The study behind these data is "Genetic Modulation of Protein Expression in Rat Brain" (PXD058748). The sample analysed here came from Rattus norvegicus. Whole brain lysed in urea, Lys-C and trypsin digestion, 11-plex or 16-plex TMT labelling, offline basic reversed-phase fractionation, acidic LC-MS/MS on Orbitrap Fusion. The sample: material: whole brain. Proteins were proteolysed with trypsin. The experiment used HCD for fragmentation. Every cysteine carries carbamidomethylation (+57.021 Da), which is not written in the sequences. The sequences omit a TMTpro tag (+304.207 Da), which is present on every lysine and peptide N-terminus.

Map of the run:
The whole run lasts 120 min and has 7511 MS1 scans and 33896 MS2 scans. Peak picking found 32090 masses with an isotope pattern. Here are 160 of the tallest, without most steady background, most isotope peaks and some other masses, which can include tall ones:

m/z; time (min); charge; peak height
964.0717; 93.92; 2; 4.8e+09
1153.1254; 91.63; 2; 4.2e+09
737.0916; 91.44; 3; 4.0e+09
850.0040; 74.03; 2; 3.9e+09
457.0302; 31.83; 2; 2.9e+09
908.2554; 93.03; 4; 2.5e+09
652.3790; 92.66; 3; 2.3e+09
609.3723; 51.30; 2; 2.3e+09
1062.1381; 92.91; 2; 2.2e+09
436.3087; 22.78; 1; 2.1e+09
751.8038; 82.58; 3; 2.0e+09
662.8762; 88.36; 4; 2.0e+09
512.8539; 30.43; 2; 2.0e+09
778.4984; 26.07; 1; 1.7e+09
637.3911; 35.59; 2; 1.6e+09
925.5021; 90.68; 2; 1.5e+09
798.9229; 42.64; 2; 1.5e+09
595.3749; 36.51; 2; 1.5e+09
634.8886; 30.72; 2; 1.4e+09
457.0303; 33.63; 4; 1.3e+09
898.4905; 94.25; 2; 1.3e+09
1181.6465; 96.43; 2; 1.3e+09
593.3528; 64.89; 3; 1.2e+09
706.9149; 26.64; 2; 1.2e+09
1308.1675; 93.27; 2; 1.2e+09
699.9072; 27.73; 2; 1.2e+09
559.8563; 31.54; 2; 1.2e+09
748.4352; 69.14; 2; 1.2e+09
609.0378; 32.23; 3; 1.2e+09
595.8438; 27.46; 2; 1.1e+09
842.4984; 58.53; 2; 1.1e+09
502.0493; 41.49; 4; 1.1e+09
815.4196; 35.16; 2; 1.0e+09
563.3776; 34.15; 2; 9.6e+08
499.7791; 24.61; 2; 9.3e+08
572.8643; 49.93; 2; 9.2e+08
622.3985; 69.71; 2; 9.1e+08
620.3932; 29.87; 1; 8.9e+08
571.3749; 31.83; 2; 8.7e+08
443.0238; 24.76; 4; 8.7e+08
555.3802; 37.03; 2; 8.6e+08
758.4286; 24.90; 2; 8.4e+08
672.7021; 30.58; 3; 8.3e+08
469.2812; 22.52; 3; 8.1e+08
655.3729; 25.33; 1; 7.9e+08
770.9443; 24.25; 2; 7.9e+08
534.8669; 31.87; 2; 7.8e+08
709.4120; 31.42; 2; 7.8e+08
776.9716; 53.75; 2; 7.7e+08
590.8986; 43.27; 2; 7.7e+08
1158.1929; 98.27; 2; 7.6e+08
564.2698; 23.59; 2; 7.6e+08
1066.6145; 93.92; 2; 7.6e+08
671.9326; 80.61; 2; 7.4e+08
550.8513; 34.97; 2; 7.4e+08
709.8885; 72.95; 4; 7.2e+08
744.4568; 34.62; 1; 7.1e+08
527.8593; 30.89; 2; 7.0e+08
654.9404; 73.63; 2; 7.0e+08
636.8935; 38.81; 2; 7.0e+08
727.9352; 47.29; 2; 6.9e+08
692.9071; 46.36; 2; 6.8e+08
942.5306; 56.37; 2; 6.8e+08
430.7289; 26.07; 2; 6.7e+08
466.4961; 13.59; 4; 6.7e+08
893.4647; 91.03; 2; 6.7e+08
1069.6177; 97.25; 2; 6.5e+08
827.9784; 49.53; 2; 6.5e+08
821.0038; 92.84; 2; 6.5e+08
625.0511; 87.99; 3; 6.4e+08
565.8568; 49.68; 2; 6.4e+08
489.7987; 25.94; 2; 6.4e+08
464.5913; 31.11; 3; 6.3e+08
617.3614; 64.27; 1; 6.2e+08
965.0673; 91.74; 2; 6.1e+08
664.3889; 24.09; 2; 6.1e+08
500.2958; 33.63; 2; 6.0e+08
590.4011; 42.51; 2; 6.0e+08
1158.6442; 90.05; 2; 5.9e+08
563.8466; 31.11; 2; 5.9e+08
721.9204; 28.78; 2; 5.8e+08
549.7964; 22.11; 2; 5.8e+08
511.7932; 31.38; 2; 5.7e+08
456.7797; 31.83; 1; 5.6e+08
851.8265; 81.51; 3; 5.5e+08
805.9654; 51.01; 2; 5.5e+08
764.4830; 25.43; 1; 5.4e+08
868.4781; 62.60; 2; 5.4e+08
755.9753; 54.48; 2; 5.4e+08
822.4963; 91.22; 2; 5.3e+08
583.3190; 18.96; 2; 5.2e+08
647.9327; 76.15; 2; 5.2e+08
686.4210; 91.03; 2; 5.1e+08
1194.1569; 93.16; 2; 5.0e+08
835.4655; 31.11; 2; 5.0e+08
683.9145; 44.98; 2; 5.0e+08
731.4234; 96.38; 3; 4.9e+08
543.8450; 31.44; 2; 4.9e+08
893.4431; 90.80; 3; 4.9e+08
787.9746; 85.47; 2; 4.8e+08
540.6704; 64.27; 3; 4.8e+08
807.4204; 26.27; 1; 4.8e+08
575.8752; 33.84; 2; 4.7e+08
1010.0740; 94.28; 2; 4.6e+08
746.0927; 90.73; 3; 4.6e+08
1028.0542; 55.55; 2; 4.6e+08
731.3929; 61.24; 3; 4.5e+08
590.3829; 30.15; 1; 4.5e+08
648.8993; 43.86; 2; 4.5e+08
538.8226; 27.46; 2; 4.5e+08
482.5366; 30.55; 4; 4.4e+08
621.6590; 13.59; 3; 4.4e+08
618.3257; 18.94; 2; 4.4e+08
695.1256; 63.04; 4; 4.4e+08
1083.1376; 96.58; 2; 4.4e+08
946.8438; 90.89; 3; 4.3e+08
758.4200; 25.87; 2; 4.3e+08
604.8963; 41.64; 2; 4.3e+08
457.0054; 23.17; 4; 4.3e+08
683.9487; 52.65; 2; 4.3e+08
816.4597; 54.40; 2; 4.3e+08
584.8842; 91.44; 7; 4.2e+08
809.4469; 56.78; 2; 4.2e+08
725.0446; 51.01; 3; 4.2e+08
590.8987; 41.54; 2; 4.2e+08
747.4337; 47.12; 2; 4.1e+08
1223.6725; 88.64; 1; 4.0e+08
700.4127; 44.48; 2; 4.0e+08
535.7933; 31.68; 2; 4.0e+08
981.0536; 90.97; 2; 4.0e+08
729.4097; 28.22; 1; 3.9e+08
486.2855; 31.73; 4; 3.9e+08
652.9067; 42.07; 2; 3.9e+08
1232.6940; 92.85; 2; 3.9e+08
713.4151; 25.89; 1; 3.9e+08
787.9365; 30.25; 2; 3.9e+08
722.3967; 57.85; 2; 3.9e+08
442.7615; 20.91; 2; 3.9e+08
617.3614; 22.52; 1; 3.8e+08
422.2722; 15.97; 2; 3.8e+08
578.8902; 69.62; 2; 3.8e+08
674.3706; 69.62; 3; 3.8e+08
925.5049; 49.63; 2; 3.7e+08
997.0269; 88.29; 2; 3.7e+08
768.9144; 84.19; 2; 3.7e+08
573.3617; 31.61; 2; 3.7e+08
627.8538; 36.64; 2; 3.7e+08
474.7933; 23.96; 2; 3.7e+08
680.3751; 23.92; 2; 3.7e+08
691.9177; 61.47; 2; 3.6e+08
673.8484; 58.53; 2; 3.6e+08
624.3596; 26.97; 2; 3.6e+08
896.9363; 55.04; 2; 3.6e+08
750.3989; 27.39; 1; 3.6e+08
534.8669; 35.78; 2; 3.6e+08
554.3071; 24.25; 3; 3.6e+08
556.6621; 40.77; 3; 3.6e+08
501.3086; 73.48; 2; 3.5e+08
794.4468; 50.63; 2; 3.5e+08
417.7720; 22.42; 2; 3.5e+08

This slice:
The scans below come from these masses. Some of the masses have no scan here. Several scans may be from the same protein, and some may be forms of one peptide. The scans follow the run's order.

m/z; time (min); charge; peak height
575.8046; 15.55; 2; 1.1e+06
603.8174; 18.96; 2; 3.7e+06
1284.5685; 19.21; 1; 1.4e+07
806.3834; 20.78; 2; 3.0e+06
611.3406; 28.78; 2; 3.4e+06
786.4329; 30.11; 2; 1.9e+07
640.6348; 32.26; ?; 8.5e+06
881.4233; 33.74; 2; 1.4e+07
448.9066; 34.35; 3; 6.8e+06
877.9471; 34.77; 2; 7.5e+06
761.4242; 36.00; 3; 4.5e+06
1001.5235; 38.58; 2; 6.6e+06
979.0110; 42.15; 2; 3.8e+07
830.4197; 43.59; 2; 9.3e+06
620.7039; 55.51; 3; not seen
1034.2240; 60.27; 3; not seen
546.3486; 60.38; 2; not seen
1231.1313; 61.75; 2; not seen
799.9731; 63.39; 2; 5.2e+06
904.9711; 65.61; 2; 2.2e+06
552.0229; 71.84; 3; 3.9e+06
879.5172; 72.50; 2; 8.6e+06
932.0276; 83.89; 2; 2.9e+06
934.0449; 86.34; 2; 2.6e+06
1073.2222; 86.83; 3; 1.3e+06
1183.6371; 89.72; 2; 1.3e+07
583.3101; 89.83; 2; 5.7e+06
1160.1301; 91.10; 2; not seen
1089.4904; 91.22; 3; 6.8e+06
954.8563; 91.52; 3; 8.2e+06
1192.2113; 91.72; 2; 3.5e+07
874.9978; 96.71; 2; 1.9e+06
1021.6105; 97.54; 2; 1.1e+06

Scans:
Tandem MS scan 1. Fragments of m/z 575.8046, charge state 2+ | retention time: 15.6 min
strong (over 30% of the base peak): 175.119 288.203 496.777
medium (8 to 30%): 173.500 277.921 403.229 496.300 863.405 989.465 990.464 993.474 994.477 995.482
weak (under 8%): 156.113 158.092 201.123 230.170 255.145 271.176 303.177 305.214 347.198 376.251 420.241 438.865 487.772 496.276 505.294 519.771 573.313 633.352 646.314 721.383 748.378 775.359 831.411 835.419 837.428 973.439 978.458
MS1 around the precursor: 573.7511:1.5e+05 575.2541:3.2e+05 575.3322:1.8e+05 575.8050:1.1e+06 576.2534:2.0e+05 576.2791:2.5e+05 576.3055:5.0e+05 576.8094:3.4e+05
Assignment: AEQDDLR
P(correct): 98%
Protein: A-kinase anchoring protein 9 (Akap9, A0A0G2K548)
Explained peaks: y1 (175.119), y2 (288.203), y3 (403.229), y5 (646.314), y6 (775.359), b1 (376.251), b2 (505.294), b3 (633.352), b4 (748.378), b5 (863.405), y1-NH3 (158.092), y2-NH3 (271.176), whole tag (305.214)

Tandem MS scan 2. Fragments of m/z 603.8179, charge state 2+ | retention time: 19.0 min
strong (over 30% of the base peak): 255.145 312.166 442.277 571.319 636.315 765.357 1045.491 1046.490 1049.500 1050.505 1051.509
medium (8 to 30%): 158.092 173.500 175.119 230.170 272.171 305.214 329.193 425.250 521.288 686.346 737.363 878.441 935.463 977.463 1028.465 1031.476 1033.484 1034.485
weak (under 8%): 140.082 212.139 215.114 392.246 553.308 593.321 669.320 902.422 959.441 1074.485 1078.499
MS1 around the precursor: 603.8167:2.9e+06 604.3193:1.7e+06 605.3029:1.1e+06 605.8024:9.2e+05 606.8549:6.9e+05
Assignment: SEDELGPR
P(correct): 99%
Protein: Astrotactin-2 (Astn2, A0A096MK06)
Explained peaks: y1 (175.119), y2 (272.171), y3 (329.193), y4 (442.277), y5 (571.319), y6 (686.346), b1 (392.246), b2 (521.288), b3 (636.315), b4 (765.357), b5 (878.441), b6 (935.463), y1-NH3 (158.092), y2-NH3 (255.145), y3-NH3 (312.166), y4-NH3 (425.250), y5-H2O (553.308), y6-NH3 (669.320), a4 (737.363), whole tag (305.214)

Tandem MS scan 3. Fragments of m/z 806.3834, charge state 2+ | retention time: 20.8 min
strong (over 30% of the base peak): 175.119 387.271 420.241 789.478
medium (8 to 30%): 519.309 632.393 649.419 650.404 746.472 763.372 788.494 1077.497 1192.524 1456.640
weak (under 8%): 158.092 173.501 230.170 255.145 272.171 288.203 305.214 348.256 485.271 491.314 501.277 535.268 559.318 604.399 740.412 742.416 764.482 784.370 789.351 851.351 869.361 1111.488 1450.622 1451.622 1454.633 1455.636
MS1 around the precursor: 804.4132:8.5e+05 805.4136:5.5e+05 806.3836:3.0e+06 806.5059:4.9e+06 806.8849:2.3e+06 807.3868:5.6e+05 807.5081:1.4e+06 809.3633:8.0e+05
Assignment: DDCSSLEQTPR
P(correct): 99%
Protein: Apoptosis-associated tyrosine kinase (Aatk, A0ABK0M0C0)
Explained peaks: y1 (175.119), y2 (272.171), y4 (501.277), y9 (1077.497), y10 (1192.524), b1 (420.241), b2 (535.268), b5 (869.361), b7 (1111.488), y1-NH3 (158.092), y2-NH3 (255.145), b5-H2O (851.351), whole tag (305.214)

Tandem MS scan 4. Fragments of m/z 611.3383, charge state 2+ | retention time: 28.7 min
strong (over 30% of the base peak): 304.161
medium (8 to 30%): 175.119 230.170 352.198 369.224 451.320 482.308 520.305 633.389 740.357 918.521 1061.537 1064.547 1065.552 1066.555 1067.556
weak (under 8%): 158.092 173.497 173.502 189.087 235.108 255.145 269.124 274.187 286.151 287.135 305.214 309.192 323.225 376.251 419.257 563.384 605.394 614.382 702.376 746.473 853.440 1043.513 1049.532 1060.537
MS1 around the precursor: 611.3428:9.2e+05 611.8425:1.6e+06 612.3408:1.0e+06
Assignment: NTLLGDER
P(correct): 99%
Protein: Janus kinase and microtubule interacting protein 2 (Jakmip2, A0A0G2JT21)
Explained peaks: y1 (175.119), y2 (304.161), y6 (702.376), b1 (419.257), b2 (520.305), b3 (633.389), b4 (746.473), b6 (918.521), y1-NH3 (158.092), y2-H2O (286.151), y2-NH3 (287.135), a3 (605.394), whole tag (305.214)

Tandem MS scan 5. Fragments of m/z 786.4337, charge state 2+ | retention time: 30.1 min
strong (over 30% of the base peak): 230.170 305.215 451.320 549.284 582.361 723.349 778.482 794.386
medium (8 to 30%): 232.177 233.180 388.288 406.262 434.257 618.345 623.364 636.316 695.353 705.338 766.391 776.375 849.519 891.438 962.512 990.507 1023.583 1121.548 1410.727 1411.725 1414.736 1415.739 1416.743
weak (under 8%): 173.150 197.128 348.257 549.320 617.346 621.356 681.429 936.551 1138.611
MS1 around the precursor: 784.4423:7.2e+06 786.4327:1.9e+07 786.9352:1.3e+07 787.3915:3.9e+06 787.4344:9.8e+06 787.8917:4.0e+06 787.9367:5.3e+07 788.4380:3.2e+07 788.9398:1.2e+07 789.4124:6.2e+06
Assignment: EDSSAPVMK
P(correct): 99%
Protein: DIS3-like exonuclease 2 (Dis3l2, A0A0G2K6W6)
Explained peaks: y1 (451.320), y2 (582.361), y3 (681.429), y4 (778.482), y5 (849.519), y6 (936.551), y7 (1023.583), y8 (1138.611), b1 (434.257), b2 (549.284), b3 (636.316), b4 (723.349), b5 (794.386), b6 (891.438), b7 (990.507), b8 (1121.548), b4-H2O (705.338), b5-H2O (776.375), a1 (406.262), a4 (695.353), a5 (766.391), a7 (962.512), PV internal (197.128), whole tag (305.215)

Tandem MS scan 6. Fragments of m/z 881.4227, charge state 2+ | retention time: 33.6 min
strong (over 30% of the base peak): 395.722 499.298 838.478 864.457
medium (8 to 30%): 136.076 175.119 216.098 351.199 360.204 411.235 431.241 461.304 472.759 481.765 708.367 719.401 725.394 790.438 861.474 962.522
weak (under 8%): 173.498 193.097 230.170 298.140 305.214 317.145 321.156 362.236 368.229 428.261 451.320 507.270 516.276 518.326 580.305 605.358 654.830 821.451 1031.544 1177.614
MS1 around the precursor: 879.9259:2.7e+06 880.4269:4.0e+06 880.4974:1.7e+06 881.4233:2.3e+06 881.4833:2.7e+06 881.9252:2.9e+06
Assignment: GVGSNAATSQMAGGYS
P(correct): 99%
Protein: Plasmolipin (Pllp, P47987)
Explained peaks: b1 (362.236), b2 (461.304), b3 (518.326), b4 (605.358), b5 (719.401), b6 (790.438), b7 (861.474), b8 (962.522), b10 (1177.614), b9-H2O (1031.544), TSQ internal (317.145), Imm-Y (136.076), whole tag (305.214)

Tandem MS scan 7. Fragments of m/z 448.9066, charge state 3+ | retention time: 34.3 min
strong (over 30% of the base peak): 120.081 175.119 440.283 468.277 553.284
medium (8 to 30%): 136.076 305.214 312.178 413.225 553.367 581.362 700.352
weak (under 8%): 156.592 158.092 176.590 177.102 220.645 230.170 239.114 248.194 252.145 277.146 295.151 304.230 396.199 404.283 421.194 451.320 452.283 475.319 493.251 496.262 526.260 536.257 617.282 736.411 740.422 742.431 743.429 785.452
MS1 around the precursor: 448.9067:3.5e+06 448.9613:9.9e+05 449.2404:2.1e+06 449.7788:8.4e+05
Assignment: YIFGM(+15.99)THR
P(correct): 99%
Protein: NADH dehydrogenase [ubiquinone] 1 alpha subcomplex subunit 9, mitochondrial (Ndufa9, Q5BK63)
Explained peaks: y1 (175.119), y2 (312.178), y2(2+) (156.592), y3 (413.225), y5 (617.282), b1 (468.277), b2 (581.362), b4 (785.452), y1-NH3 (158.092), y2-NH3 (295.151), y3-NH3 (396.199), y4-CH4SO (496.262), y5-CH4SO (553.284), y6-CH4SO (700.352), a1 (440.283), a2 (553.367), TH internal (239.114), Imm-F (120.081), Imm-Y (136.076), whole tag (305.214)

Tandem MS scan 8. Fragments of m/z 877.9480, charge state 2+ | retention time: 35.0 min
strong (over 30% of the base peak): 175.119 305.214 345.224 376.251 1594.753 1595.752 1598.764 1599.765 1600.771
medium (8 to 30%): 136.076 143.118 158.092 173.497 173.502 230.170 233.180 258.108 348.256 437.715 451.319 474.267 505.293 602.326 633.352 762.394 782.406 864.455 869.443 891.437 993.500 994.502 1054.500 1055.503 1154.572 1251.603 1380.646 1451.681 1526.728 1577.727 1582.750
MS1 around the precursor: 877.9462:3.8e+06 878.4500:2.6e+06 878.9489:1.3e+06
Assignment: AEQEEYVQEGIR
P(correct): 99%
Protein: Unconventional myosin-Ie (Myo1e, Q63356)
Explained peaks: y1 (175.119), y3 (345.224), y4 (474.267), y5 (602.326), y7 (864.455), y8 (993.500), b1 (376.251), b2 (505.293), b3 (633.352), b4 (762.394), b5 (891.437), b6 (1054.500), y1-NH3 (158.092), a1 (348.256), Imm-Y (136.076), whole tag (305.214)

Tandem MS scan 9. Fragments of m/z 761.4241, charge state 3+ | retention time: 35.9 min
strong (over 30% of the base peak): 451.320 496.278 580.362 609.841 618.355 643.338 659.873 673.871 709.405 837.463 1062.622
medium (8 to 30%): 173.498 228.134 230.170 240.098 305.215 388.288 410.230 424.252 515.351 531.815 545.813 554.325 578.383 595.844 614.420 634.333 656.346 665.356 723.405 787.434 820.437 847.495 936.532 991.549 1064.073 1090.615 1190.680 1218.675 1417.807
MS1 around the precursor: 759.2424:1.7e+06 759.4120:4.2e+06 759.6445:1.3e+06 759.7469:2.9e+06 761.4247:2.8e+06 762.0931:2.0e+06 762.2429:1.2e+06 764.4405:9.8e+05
Assignment: RGTVEGSVQQVQEEK
P(correct): 99%
Protein: PHD finger protein 24 (Phf24, A0A8I6GMB9)
Explained peaks: y1 (451.320), y2 (580.362), y3 (709.405), y4 (837.463), y5 (936.532), b5 (847.495), b5(2+) (424.252), b7 (991.549), b7(2+) (496.278), b8 (1090.615), b8(2+) (545.813), b9 (1218.675), b9(2+) (609.841), b10(2+) (673.871), b11(2+) (723.405), b12(2+) (787.434), y4-NH3 (820.437), y4-H2O(2+) (410.230), b10-NH3(2+) (665.356), a8 (1062.622), a9 (1190.680), VQ internal (228.134), whole tag (305.215)

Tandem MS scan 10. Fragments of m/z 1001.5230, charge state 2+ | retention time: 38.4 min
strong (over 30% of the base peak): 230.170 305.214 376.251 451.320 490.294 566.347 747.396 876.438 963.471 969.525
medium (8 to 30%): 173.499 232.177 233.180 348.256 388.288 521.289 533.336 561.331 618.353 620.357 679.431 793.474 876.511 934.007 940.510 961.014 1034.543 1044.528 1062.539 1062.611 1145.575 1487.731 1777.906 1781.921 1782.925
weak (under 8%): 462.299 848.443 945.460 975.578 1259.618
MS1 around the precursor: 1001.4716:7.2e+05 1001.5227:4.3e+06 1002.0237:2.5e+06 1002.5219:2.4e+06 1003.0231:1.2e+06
Assignment: ANAGEESVM(+15.99)NLDK
P(correct): 99%
Protein: Succinate dehydrogenase [ubiquinone] flavoprotein subunit, mitochondrial (Sdha, Q920L2)
Explained peaks: y1 (451.320), y2 (566.347), y3 (679.431), y4 (793.474), y5 (940.510), b1 (376.251), b2 (490.294), b3 (561.331), b4 (618.353), b5 (747.396), b6 (876.438), b7 (963.471), b8 (1062.539), y5-CH4SO (876.511), y6-CH4SO (975.578), y7-CH4SO (1062.611), b7-H2O (945.460), b8-H2O (1044.528), b9-CH4SO (1145.575), b10-CH4SO (1259.618), b12-CH4SO (1487.731), a1 (348.256), a2 (462.299), a3 (533.336), a6 (848.443), a8 (1034.543), parent-CH4SO(2+) (969.525), whole tag (305.214)

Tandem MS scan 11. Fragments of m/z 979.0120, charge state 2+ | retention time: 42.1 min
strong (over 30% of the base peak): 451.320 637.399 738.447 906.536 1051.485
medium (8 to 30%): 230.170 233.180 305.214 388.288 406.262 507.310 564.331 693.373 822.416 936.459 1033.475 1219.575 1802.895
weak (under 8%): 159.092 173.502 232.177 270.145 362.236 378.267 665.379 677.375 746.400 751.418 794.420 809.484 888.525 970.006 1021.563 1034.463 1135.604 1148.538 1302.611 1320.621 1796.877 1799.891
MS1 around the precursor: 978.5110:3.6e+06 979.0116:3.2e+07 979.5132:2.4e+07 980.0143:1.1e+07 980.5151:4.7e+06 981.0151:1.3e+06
Assignment: TTGEENDPATWK
P(correct): 99%
Protein: Dynamin-1-like protein (Dnm1l, O35303)
Explained peaks: y1 (451.320), y2 (637.399), y3 (738.447), y4 (809.484), y5 (906.536), y6 (1021.563), y7 (1135.604), b1 (406.262), b2 (507.310), b3 (564.331), b4 (693.373), b5 (822.416), b6 (936.459), b7 (1051.485), b8 (1148.538), b9 (1219.575), b10 (1320.621), y5-H2O (888.525), b7-H2O (1033.475), b7-NH3 (1034.463), b10-H2O (1302.611), a1 (378.267), a4 (665.379), a5 (794.420), parent-H2O(2+) (970.006), PAT internal (270.145), Imm-W (159.092), whole tag (305.214)

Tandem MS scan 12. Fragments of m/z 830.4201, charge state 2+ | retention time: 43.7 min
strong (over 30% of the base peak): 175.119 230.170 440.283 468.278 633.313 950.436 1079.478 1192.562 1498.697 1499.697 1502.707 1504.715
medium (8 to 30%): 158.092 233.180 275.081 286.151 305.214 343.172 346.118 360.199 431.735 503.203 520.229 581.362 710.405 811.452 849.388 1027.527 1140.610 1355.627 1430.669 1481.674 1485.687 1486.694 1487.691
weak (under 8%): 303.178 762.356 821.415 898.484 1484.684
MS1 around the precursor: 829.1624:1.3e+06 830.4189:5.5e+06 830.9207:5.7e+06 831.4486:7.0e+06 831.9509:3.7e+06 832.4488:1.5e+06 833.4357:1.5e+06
Assignment: YIETSELCGGAR
P(correct): 99%
Protein: Dynamin-1-like protein (Dnm1l, O35303)
Explained peaks: y1 (175.119), y3 (303.178), y4 (360.199), y5 (520.229), y6 (633.313), y7 (762.356), y8 (849.388), y9 (950.436), y10 (1079.478), y11 (1192.562), b1 (468.278), b2 (581.362), b3 (710.405), b4 (811.452), b5 (898.484), b6 (1027.527), b7 (1140.610), y1-NH3 (158.092), y3-NH3 (286.151), y4-NH3 (343.172), y5-NH3 (503.203), a1 (440.283), parent-H2O(2+) (821.415), CGG internal (275.081), CGGA internal (346.118), whole tag (305.214)

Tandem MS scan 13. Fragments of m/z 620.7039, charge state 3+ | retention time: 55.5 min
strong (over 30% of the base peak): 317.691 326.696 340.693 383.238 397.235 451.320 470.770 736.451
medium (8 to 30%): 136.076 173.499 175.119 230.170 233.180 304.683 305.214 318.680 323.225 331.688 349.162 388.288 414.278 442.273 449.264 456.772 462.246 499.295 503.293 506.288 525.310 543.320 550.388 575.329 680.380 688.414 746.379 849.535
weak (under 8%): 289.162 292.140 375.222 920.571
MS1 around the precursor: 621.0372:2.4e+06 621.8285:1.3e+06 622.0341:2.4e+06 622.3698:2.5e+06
Assignment: HTHLFALGEVK
P(correct): 99%
Protein: Kininogen-1 (Kng1, P08934)
Explained peaks: y1 (451.320), y2 (550.388), y4 (736.451), y5 (849.535), y6 (920.571), b1 (442.273), b2 (543.320), b3 (680.380), b3(2+) (340.693), b4(2+) (397.235), b5(2+) (470.770), b6(2+) (506.288), b2-H2O (525.310), b3-H2O(2+) (331.688), a1 (414.278), whole tag (305.214)

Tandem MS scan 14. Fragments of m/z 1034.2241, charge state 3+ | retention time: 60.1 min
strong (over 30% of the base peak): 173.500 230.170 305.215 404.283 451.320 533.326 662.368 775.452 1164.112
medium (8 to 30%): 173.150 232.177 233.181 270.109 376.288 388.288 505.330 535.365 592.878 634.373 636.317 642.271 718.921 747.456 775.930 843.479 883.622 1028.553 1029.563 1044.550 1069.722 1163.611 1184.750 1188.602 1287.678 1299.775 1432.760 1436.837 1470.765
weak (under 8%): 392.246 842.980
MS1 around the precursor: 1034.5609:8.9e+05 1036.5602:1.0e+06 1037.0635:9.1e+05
Assignment: VEELPGDSGVEFTHDDSVKK
P(correct): 99%
Protein: F-box protein 2 (Fbxo2, A0A8I6A9Y7)
Explained peaks: y1 (451.320), y2 (883.622), y4 (1069.722), y4(2+) (535.365), y5 (1184.750), y5(2+) (592.878), y6 (1299.775), y7 (1436.837), y7(2+) (718.921), y9(2+) (842.980), y16(2+) (1163.611), b1 (404.283), b2 (533.326), b3 (662.368), b4 (775.452), b7 (1044.550), b9 (1188.602), b10 (1287.678), a1 (376.288), a2 (505.330), a3 (634.373), a4 (747.456), parent-NH3(3+) (1028.553), PGD internal (270.109), whole tag (305.215), y9(2+) iso1 (843.479), y16(2+) iso1 (1164.112)

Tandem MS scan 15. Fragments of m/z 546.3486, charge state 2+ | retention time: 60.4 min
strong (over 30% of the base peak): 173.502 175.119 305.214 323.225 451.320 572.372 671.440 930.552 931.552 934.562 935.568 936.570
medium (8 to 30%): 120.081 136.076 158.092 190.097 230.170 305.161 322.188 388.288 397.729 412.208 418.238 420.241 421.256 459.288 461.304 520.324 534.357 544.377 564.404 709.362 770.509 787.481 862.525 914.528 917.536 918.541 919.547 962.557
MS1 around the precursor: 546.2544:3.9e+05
Assignment: PGIVVFR
P(correct): 98%
Protein: Diacylglycerol lipase-alpha (Dagla, Q5YLM1)
Explained peaks: y1 (175.119), y2 (322.188), y3 (421.256), y4 (520.324), b2 (459.288), b3 (572.372), b4 (671.440), b5 (770.509), y1-NH3 (158.092), y2-NH3 (305.161), a3 (544.377), Imm-F (120.081), whole tag (305.214)

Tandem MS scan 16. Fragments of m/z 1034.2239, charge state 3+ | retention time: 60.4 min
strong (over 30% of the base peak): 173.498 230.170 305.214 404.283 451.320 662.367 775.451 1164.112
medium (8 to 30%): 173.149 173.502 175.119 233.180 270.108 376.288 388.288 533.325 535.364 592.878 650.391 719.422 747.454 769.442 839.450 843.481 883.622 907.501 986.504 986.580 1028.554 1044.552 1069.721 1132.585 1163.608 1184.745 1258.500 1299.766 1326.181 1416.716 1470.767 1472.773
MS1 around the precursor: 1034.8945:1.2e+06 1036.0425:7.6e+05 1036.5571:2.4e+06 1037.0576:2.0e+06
The same precursor as scan 14 and at about the same time. Shared peaks include that scan's y1, y2, y4, y4(2+), y5, y5(2+), y6 and y16(2+).
Assignment: VEELPGDSGVEFTHDDSVKK
P(correct): 99%
Protein: F-box protein 2 (Fbxo2, A0A8I6A9Y7)
Explained peaks: y1 (451.320), y2 (883.622), y4 (1069.721), y4(2+) (535.364), y5 (1184.745), y5(2+) (592.878), y6 (1299.766), y6(2+) (650.391), y8(2+) (769.442), y10(2+) (907.501), y16(2+) (1163.608), b1 (404.283), b2 (533.325), b3 (662.367), b4 (775.451), b7 (1044.552), b11 (1416.716), a1 (376.288), a4 (747.454), parent-NH3(3+) (1028.554), PGD internal (270.108), whole tag (305.214)

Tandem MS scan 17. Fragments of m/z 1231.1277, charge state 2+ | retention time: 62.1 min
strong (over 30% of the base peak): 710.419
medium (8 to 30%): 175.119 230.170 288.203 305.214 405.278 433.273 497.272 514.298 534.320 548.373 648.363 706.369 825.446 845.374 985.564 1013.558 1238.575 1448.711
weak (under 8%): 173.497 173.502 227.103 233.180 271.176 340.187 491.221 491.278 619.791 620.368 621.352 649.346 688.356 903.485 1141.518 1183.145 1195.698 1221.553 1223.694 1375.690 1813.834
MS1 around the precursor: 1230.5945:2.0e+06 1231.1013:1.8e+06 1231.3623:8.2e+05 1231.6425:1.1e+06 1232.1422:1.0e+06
Assignment: GEGTGPPLPLPPAQPGAESGGDR
P(correct): 90%
Protein: ATPase family AAA domain-containing protein 3A (Atad3a, Q3KRE0)
Explained peaks: y1 (175.119), y5 (491.221), y9 (845.374), y12 (1141.518), y13 (1238.575), y13(2+) (619.791), y15 (1448.711), b2 (491.278), b4 (649.346), b5 (706.369), b8 (1013.558), b10 (1223.694), y13-NH3 (1221.553), b5-H2O (688.356), a4 (621.352), a8 (985.564), a10 (1195.698), whole tag (305.214)

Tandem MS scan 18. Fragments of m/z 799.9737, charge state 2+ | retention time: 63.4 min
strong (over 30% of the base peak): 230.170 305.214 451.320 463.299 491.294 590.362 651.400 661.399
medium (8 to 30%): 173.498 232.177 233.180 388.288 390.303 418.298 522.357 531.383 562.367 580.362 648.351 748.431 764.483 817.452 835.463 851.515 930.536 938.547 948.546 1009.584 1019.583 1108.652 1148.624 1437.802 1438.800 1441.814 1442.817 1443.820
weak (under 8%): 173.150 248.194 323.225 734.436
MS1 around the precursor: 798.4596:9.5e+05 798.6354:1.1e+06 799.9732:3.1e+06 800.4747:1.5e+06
Assignment: WVASSIAEK
P(correct): 99%
Protein: Exocyst complex component 1 (Exoc1, A0A8I5ZLJ5)
Explained peaks: y1 (451.320), y2 (580.362), y3 (651.400), y4 (764.483), y5 (851.515), y6 (938.547), y7 (1009.584), y8 (1108.652), b1 (491.294), b2 (590.362), b3 (661.399), b4 (748.431), b5 (835.463), b6 (948.546), b7 (1019.583), b8 (1148.624), b5-H2O (817.452), b6-H2O (930.536), a1 (463.299), a2 (562.367), whole tag (305.214)

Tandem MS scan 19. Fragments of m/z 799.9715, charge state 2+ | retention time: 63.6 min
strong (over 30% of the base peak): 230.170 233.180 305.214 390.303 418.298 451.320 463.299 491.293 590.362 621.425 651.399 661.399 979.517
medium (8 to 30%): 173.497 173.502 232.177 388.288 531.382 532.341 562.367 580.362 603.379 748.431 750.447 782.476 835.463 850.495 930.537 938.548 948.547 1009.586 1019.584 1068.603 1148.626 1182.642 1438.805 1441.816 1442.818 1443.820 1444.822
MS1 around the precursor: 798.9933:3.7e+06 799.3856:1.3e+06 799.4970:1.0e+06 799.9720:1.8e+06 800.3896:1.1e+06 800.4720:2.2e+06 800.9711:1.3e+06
The same precursor as scan 18 and at about the same time. Shared peaks include that scan's b6, b7, b8, y1, y2, y3, y6 and y7.
Assignment: WVASSIAEK
P(correct): 99%
Protein: Exocyst complex component 1 (Exoc1, A0A8I5ZLJ5)
Explained peaks: y1 (451.320), y2 (580.362), y3 (651.399), y6 (938.548), y7 (1009.586), b1 (491.293), b2 (590.362), b3 (661.399), b4 (748.431), b5 (835.463), b6 (948.547), b7 (1019.584), b8 (1148.626), b6-H2O (930.537), a1 (463.299), a2 (562.367), whole tag (305.214)

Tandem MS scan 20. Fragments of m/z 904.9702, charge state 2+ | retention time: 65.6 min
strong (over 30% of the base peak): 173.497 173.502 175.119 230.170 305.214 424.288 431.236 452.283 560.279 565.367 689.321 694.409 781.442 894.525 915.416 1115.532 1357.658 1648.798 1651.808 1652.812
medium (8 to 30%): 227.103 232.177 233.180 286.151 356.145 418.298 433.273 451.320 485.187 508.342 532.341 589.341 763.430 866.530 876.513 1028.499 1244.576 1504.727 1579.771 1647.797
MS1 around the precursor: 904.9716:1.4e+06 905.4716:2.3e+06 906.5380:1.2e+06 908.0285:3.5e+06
Assignment: FLESLPEEEQQR
P(correct): 99%
Protein: Nucleolar transcription factor 1 (Ubtf, P25977)
Explained peaks: y1 (175.119), y3 (431.236), y4 (560.279), y5 (689.321), y7 (915.416), y8 (1028.499), y9 (1115.532), y10 (1244.576), y11 (1357.658), b1 (452.283), b2 (565.367), b3 (694.409), b4 (781.442), b5 (894.525), y2-NH3 (286.151), b4-H2O (763.430), b5-H2O (876.513), a1 (424.288), a5 (866.530), PE internal (227.103), PEE internal (356.145), PEEE internal (485.187), whole tag (305.214)

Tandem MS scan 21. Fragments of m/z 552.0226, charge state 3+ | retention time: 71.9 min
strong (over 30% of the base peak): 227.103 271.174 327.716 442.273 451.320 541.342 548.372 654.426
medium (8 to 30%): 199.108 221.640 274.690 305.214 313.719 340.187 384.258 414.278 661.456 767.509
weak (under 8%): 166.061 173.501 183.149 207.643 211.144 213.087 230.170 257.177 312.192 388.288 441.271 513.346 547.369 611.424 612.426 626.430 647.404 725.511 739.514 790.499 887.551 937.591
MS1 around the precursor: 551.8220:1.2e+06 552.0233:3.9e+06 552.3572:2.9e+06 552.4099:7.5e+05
Assignment: HVLLPELPK
P(correct): 99%
Protein: Chromosome alignment-maintaining phosphoprotein 1 (Champ1, A6IWF8)
Explained peaks: y1 (451.320), y2 (548.372), y2(2+) (274.690), y3 (661.456), y4 (790.499), y5 (887.551), b1 (442.273), b1(2+) (221.640), b2 (541.342), b2(2+) (271.174), b3 (654.426), b3(2+) (327.716), b4 (767.509), b4(2+) (384.258), a1 (414.278), a2 (513.346), a3 (626.430), a4 (739.514), LP-CO internal (183.149), PE-CO internal (199.108), LP internal (211.144), PE internal (227.103), LPE internal (340.187), whole tag (305.214)

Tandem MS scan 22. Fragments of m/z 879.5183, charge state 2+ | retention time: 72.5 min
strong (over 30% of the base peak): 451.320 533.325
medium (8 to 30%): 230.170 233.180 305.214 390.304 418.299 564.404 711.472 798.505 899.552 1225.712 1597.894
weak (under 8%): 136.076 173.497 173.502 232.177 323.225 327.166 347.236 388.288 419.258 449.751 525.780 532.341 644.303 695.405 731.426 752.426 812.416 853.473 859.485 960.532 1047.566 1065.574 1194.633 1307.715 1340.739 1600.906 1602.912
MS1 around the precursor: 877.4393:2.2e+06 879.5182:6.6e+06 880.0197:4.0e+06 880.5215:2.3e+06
Assignment: LDPTQTSFLK
P(correct): 99%
Protein: Protein NDRG2 (Ndrg2, Q8VBU2)
Explained peaks: y1 (451.320), y2 (564.404), y3 (711.472), y4 (798.505), y5 (899.552), y8 (1225.712), y9 (1340.739), b1 (418.299), b2 (533.325), b4 (731.426), b5 (859.485), b6 (960.532), b7 (1047.566), b8 (1194.633), b9 (1307.715), a1 (390.304), PTQ internal (327.166), whole tag (305.214)

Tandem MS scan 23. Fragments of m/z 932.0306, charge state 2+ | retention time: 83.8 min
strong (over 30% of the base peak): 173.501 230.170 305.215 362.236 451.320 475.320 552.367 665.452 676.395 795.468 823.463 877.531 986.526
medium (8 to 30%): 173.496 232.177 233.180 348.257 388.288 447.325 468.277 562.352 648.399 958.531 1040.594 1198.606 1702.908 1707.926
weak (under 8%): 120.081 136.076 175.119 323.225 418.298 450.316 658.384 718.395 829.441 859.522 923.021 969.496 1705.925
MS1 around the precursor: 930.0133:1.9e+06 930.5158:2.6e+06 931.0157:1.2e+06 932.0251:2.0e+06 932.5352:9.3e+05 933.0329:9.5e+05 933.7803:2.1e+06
Assignment: GLSNFYPDLTK
P(correct): 99%
Protein: Syntaxin binding protein 5L (Stxbp5l, D3ZU84)
Explained peaks: y1 (451.320), y2 (552.367), y3 (665.452), y5 (877.531), y6 (1040.594), b1 (362.236), b2 (475.320), b3 (562.352), b4 (676.395), b5 (823.463), b6 (986.526), b8 (1198.606), y5-H2O (859.522), b4-H2O (658.384), b6-NH3 (969.496), a2 (447.325), a4 (648.399), a5 (795.468), a6 (958.531), parent-H2O(2+) (923.021), Imm-F (120.081), Imm-Y (136.076), whole tag (305.215)

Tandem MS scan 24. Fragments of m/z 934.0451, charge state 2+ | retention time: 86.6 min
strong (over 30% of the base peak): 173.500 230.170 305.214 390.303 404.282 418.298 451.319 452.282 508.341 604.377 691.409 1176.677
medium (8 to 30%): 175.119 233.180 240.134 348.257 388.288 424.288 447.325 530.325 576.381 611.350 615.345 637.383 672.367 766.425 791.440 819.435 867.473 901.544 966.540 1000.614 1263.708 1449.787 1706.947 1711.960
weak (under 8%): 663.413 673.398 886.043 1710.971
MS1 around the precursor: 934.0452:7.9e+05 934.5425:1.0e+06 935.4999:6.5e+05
Assignment: IWSPLVTEEGK
P(correct): 99%
Protein: PDZ and LIM domain protein 1 (Pdlim1, P52944)
Explained peaks: y1 (451.319), y2 (508.341), y3 (637.383), y4 (766.425), y5 (867.473), y6 (966.540), y8 (1176.677), y9 (1263.708), y10 (1449.787), b1 (418.298), b2 (604.377), b3 (691.409), b5 (901.544), b6 (1000.614), b3-H2O (673.398), a1 (390.303), a2 (576.381), a3 (663.413), whole tag (305.214)

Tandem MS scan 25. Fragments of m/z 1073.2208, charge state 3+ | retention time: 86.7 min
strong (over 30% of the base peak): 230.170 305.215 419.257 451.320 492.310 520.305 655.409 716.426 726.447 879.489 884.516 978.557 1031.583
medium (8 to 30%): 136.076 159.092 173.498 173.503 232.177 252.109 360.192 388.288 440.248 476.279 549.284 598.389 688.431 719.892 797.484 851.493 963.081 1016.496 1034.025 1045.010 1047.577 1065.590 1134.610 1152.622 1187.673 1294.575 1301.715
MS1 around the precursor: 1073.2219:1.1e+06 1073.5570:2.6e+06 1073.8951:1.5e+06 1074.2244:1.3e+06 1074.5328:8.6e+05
Assignment: NTPVYVSSPTWENHNGVFSAAGFK
P(correct): 99%
Protein: Aspartate aminotransferase, cytoplasmic (Got1, P13221)
Explained peaks: y1 (451.320), y2 (598.389), y3 (655.409), y4 (726.447), y5 (797.484), y6 (884.516), y7 (1031.583), y9 (1187.673), y10 (1301.715), y11(2+) (719.892), b1 (419.257), b2 (520.305), b4 (716.426), b5 (879.489), b6 (978.557), b7 (1065.590), b8 (1152.622), b7-H2O (1047.577), b8-H2O (1134.610), a2 (492.310), a4 (688.431), a5 (851.493), NH internal (252.109), PVY internal (360.192), Imm-Y (136.076), Imm-W (159.092), whole tag (305.215)

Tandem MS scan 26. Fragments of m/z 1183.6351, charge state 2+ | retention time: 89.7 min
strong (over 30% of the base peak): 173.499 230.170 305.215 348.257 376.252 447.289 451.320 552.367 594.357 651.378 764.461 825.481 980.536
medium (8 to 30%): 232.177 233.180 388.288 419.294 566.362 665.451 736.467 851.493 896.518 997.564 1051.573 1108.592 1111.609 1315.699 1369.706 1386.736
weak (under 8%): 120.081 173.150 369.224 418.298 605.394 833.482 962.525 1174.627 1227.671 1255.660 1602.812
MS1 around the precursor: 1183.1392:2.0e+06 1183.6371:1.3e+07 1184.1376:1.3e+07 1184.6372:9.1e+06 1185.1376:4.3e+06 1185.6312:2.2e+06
Assignment: AAFGLSEAGFNTACLTK
P(correct): 99%
Protein: Succinate dehydrogenase [ubiquinone] flavoprotein subunit, mitochondrial (Sdha, Q920L2)
Explained peaks: y1 (451.320), y2 (552.367), y3 (665.451), y4 (825.481), y5 (896.518), y6 (997.564), y7 (1111.609), y9 (1315.699), y10 (1386.736), y12 (1602.812), b1 (376.252), b2 (447.289), b3 (594.357), b4 (651.378), b5 (764.461), b6 (851.493), b7 (980.536), b8 (1051.573), b9 (1108.592), b10 (1255.660), b11 (1369.706), b6-H2O (833.482), b7-H2O (962.525), a1 (348.257), a2 (419.294), a3 (566.362), a5 (736.467), a10 (1227.671), parent-H2O(2+) (1174.627), Imm-F (120.081), whole tag (305.215)

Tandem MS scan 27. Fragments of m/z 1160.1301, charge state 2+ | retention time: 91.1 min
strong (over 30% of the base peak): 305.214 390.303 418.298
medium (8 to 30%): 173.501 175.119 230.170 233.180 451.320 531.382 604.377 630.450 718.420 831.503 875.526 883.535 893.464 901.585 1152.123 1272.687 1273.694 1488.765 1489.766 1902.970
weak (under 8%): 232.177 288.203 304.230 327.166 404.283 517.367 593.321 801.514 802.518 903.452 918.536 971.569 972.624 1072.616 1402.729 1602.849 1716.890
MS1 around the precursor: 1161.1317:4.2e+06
Assignment: IWNLSENSTSGPTQLVLR
P(correct): 99%
Protein: F-box-like/WD repeat-containing protein TBL1XR1 (Tbl1xr1, A6IHE1)
Explained peaks: y1 (175.119), y2 (288.203), y8 (883.535), y12 (1272.687), y14 (1488.765), b1 (418.298), b2 (604.377), b3 (718.420), b4 (831.503), b5 (918.536), a1 (390.303), PTQ internal (327.166), whole tag (305.214), y12 iso1 (1273.694), y14 iso1 (1489.766)

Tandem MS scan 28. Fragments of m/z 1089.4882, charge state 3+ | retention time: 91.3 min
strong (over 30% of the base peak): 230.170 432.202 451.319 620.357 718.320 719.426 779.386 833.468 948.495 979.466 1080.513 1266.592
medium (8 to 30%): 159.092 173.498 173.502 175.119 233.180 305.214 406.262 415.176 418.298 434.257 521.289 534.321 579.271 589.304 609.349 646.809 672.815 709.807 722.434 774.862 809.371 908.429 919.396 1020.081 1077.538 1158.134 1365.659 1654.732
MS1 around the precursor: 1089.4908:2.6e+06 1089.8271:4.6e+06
Assignment: ESVVNDEM(+15.99)CDICEVWTAESLFPCR
P(correct): 99%
Protein: PHD finger protein 24 (Phf24, A0A8I6GMB9)
Explained peaks: y1 (175.119), y3 (432.202), y4 (579.271), y6 (779.386), y7 (908.429), y8 (979.466), y9 (1080.513), y10 (1266.592), y11 (1365.659), y13 (1654.732), b1 (434.257), b2 (521.289), b3 (620.357), b4 (719.426), b5 (833.468), b6 (948.495), b7 (1077.538), y3-NH3 (415.176), a1 (406.262), Imm-W (159.092), whole tag (305.214)

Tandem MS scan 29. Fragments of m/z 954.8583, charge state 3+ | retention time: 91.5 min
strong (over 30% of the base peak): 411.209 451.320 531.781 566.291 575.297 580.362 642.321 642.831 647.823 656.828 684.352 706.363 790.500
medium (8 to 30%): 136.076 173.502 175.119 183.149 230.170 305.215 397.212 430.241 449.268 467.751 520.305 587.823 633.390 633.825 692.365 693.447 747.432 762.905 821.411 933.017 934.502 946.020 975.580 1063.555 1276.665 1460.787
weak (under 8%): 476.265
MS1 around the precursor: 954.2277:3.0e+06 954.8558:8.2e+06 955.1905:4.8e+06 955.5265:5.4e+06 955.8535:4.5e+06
Assignment: YTDHLQSYVIYSLGQPLEK
P(correct): 99%
Protein: Exocyst complex component 1 (Exoc1, A0A8I5ZLJ5)
Explained peaks: y1 (451.320), y2 (580.362), y3 (693.447), y4 (790.500), y6 (975.580), b3 (684.352), b4 (821.411), b4(2+) (411.209), b5 (934.502), b5(2+) (467.751), b6(2+) (531.781), b7(2+) (575.297), b8(2+) (656.828), b9(2+) (706.363), b10(2+) (762.905), b7-H2O(2+) (566.291), b8-H2O(2+) (647.823), Imm-Y (136.076), whole tag (305.215)

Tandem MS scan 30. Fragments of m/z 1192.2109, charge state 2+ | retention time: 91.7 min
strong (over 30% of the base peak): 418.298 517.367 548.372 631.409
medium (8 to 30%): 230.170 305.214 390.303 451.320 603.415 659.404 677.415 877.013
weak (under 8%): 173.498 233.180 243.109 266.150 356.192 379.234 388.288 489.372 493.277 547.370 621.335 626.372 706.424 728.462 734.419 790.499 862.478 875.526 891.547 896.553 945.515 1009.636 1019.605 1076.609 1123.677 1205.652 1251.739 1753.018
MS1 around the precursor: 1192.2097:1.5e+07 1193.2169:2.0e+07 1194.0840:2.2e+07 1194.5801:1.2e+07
Assignment: LVNPPALNQLQTLEPK
P(correct): 99%
Protein: Acyl-coenzyme A thioesterase 8 (Acot8, Q8VHK0)
Explained peaks: y1 (451.320), y2 (548.372), y3 (677.415), y4 (790.499), y5 (891.547), y6 (1019.605), y13 (1753.018), y13(2+) (877.013), b1 (418.298), b2 (517.367), b3 (631.409), b4 (728.462), b6 (896.553), b7 (1009.636), b8 (1123.677), b9 (1251.739), y3-H2O (659.404), a1 (390.303), a2 (489.372), a3 (603.415), NQ internal (243.109), PPA internal (266.150), LNQ internal (356.192), PPAL internal (379.234), PPALN internal (493.277), PPALNQ internal (621.335), whole tag (305.214)

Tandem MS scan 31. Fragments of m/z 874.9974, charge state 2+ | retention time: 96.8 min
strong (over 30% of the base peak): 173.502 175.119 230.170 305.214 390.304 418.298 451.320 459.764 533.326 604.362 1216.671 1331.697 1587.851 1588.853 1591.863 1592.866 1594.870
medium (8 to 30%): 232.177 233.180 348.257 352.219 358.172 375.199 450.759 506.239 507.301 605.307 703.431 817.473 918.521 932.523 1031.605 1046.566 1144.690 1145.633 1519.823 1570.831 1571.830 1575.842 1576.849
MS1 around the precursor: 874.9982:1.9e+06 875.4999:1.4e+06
Assignment: LDAVNTLLVMAER
P(correct): 99%
Protein: Myoferlin (Myof, A0ABK0LPZ8)
Explained peaks: y1 (175.119), y3 (375.199), y4 (506.239), y5 (605.307), y8 (932.523), y9 (1046.566), y10 (1145.633), y11 (1216.671), y12 (1331.697), b1 (418.298), b2 (533.326), b3 (604.362), b4 (703.431), b5 (817.473), b6 (918.521), b7 (1031.605), b8 (1144.690), y3-NH3 (358.172), a1 (390.304), whole tag (305.214)

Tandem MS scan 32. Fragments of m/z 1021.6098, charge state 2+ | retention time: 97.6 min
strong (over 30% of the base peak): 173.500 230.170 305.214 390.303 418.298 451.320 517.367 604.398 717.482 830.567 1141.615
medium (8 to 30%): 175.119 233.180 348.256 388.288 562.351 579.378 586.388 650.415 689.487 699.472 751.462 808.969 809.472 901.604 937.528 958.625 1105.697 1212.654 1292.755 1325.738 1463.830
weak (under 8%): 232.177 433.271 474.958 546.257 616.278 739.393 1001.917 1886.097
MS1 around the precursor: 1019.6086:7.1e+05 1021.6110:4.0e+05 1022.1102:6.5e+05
Assignment: IVSLLAGFGETAQK
P(correct): 99%
Protein: Legumain (Lgmn, Q9R0J8)
Explained peaks: y1 (451.320), y2 (579.378), y3 (650.415), y4 (751.462), y6 (937.528), y8 (1141.615), y9 (1212.654), y10 (1325.738), b1 (418.298), b2 (517.367), b3 (604.398), b4 (717.482), b5 (830.567), b6 (901.604), b7 (958.625), b8 (1105.697), b12 (1463.830), y2-NH3 (562.351), b3-H2O (586.388), b4-H2O (699.472), a1 (390.303), a4 (689.487), whole tag (305.214)

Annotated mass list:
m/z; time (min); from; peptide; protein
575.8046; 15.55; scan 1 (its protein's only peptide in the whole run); AEQDDLR; Akap9 (rests on one peptide)
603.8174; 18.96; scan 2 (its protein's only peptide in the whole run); SEDELGPR; Astn2 (rests on one peptide)
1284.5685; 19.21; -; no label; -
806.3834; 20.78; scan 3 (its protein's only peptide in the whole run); DDCSSLEQTPR; Aatk (rests on one peptide)
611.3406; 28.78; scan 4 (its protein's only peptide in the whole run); NTLLGDER; Jakmip2 (rests on one peptide)
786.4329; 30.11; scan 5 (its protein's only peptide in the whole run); EDSSAPVMK; Dis3l2 (rests on one peptide)
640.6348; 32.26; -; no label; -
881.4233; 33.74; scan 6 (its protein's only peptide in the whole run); GVGSNAATSQMAGGYS; Pllp (rests on one peptide)
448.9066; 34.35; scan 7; YIFGM(+15.99)THR; Ndufa9
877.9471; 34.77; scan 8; AEQEEYVQEGIR; Myo1e
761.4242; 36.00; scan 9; RGTVEGSVQQVQEEK; Phf24
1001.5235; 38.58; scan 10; ANAGEESVM(+15.99)NLDK; Sdha
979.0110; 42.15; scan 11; TTGEENDPATWK; Dnm1l
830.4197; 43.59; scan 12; YIETSELCGGAR; Dnm1l
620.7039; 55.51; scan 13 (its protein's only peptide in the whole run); HTHLFALGEVK; Kng1 (rests on one peptide)
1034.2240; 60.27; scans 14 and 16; VEELPGDSGVEFTHDDSVKK; Fbxo2
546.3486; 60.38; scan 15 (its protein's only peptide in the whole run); PGIVVFR; Dagla (rests on one peptide)
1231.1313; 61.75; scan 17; GEGTGPPLPLPPAQPGAESGGDR; Atad3a
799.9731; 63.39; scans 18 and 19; WVASSIAEK; Exoc1
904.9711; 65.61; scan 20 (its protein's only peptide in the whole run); FLESLPEEEQQR; Ubtf (rests on one peptide)
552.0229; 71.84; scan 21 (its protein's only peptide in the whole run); HVLLPELPK; Champ1 (rests on one peptide)
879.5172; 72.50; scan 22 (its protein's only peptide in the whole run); LDPTQTSFLK; Ndrg2 (rests on one peptide)
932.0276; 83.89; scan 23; GLSNFYPDLTK; Stxbp5l
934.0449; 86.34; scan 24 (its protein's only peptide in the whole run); IWSPLVTEEGK; Pdlim1 (rests on one peptide)
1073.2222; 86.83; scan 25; NTPVYVSSPTWENHNGVFSAAGFK; Got1
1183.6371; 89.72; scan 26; AAFGLSEAGFNTACLTK; Sdha
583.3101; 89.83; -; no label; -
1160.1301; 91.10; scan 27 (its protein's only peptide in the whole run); IWNLSENSTSGPTQLVLR; Tbl1xr1 (rests on one peptide)
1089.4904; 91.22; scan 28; ESVVNDEM(+15.99)CDICEVWTAESLFPCR; Phf24
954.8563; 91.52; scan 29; YTDHLQSYVIYSLGQPLEK; Exoc1
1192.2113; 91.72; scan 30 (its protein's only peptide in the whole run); LVNPPALNQLQTLEPK; Acot8 (rests on one peptide)
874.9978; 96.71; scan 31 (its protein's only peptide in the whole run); LDAVNTLLVMAER; Myof (rests on one peptide)
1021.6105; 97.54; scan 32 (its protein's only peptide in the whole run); IVSLLAGFGETAQK; Lgmn (rests on one peptide)

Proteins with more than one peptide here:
- Scans 9 and 28: 2 peptides of PHD finger protein 24 (Phf24, A0A8I6GMB9). These scans cover residues 45-59 and 125-148 of its 400 residues.
- Scans 10 and 26: 2 peptides of Succinate dehydrogenase [ubiquinone] flavoprotein subunit, mitochondrial (Sdha, Q920L2). These scans cover residues 68-84 and 478-490 of its 656 residues.
- Scans 11 and 12: 2 peptides of Dynamin-1-like protein (Dnm1l, O35303). These scans cover residues 78-89 and 367-378 of its 755 residues.
- Scans 18, 19 and 29: 2 peptides of Exocyst complex component 1 (Exoc1, A0A8I5ZLJ5). These scans cover residues 100-108 and 784-802 of its 919 residues.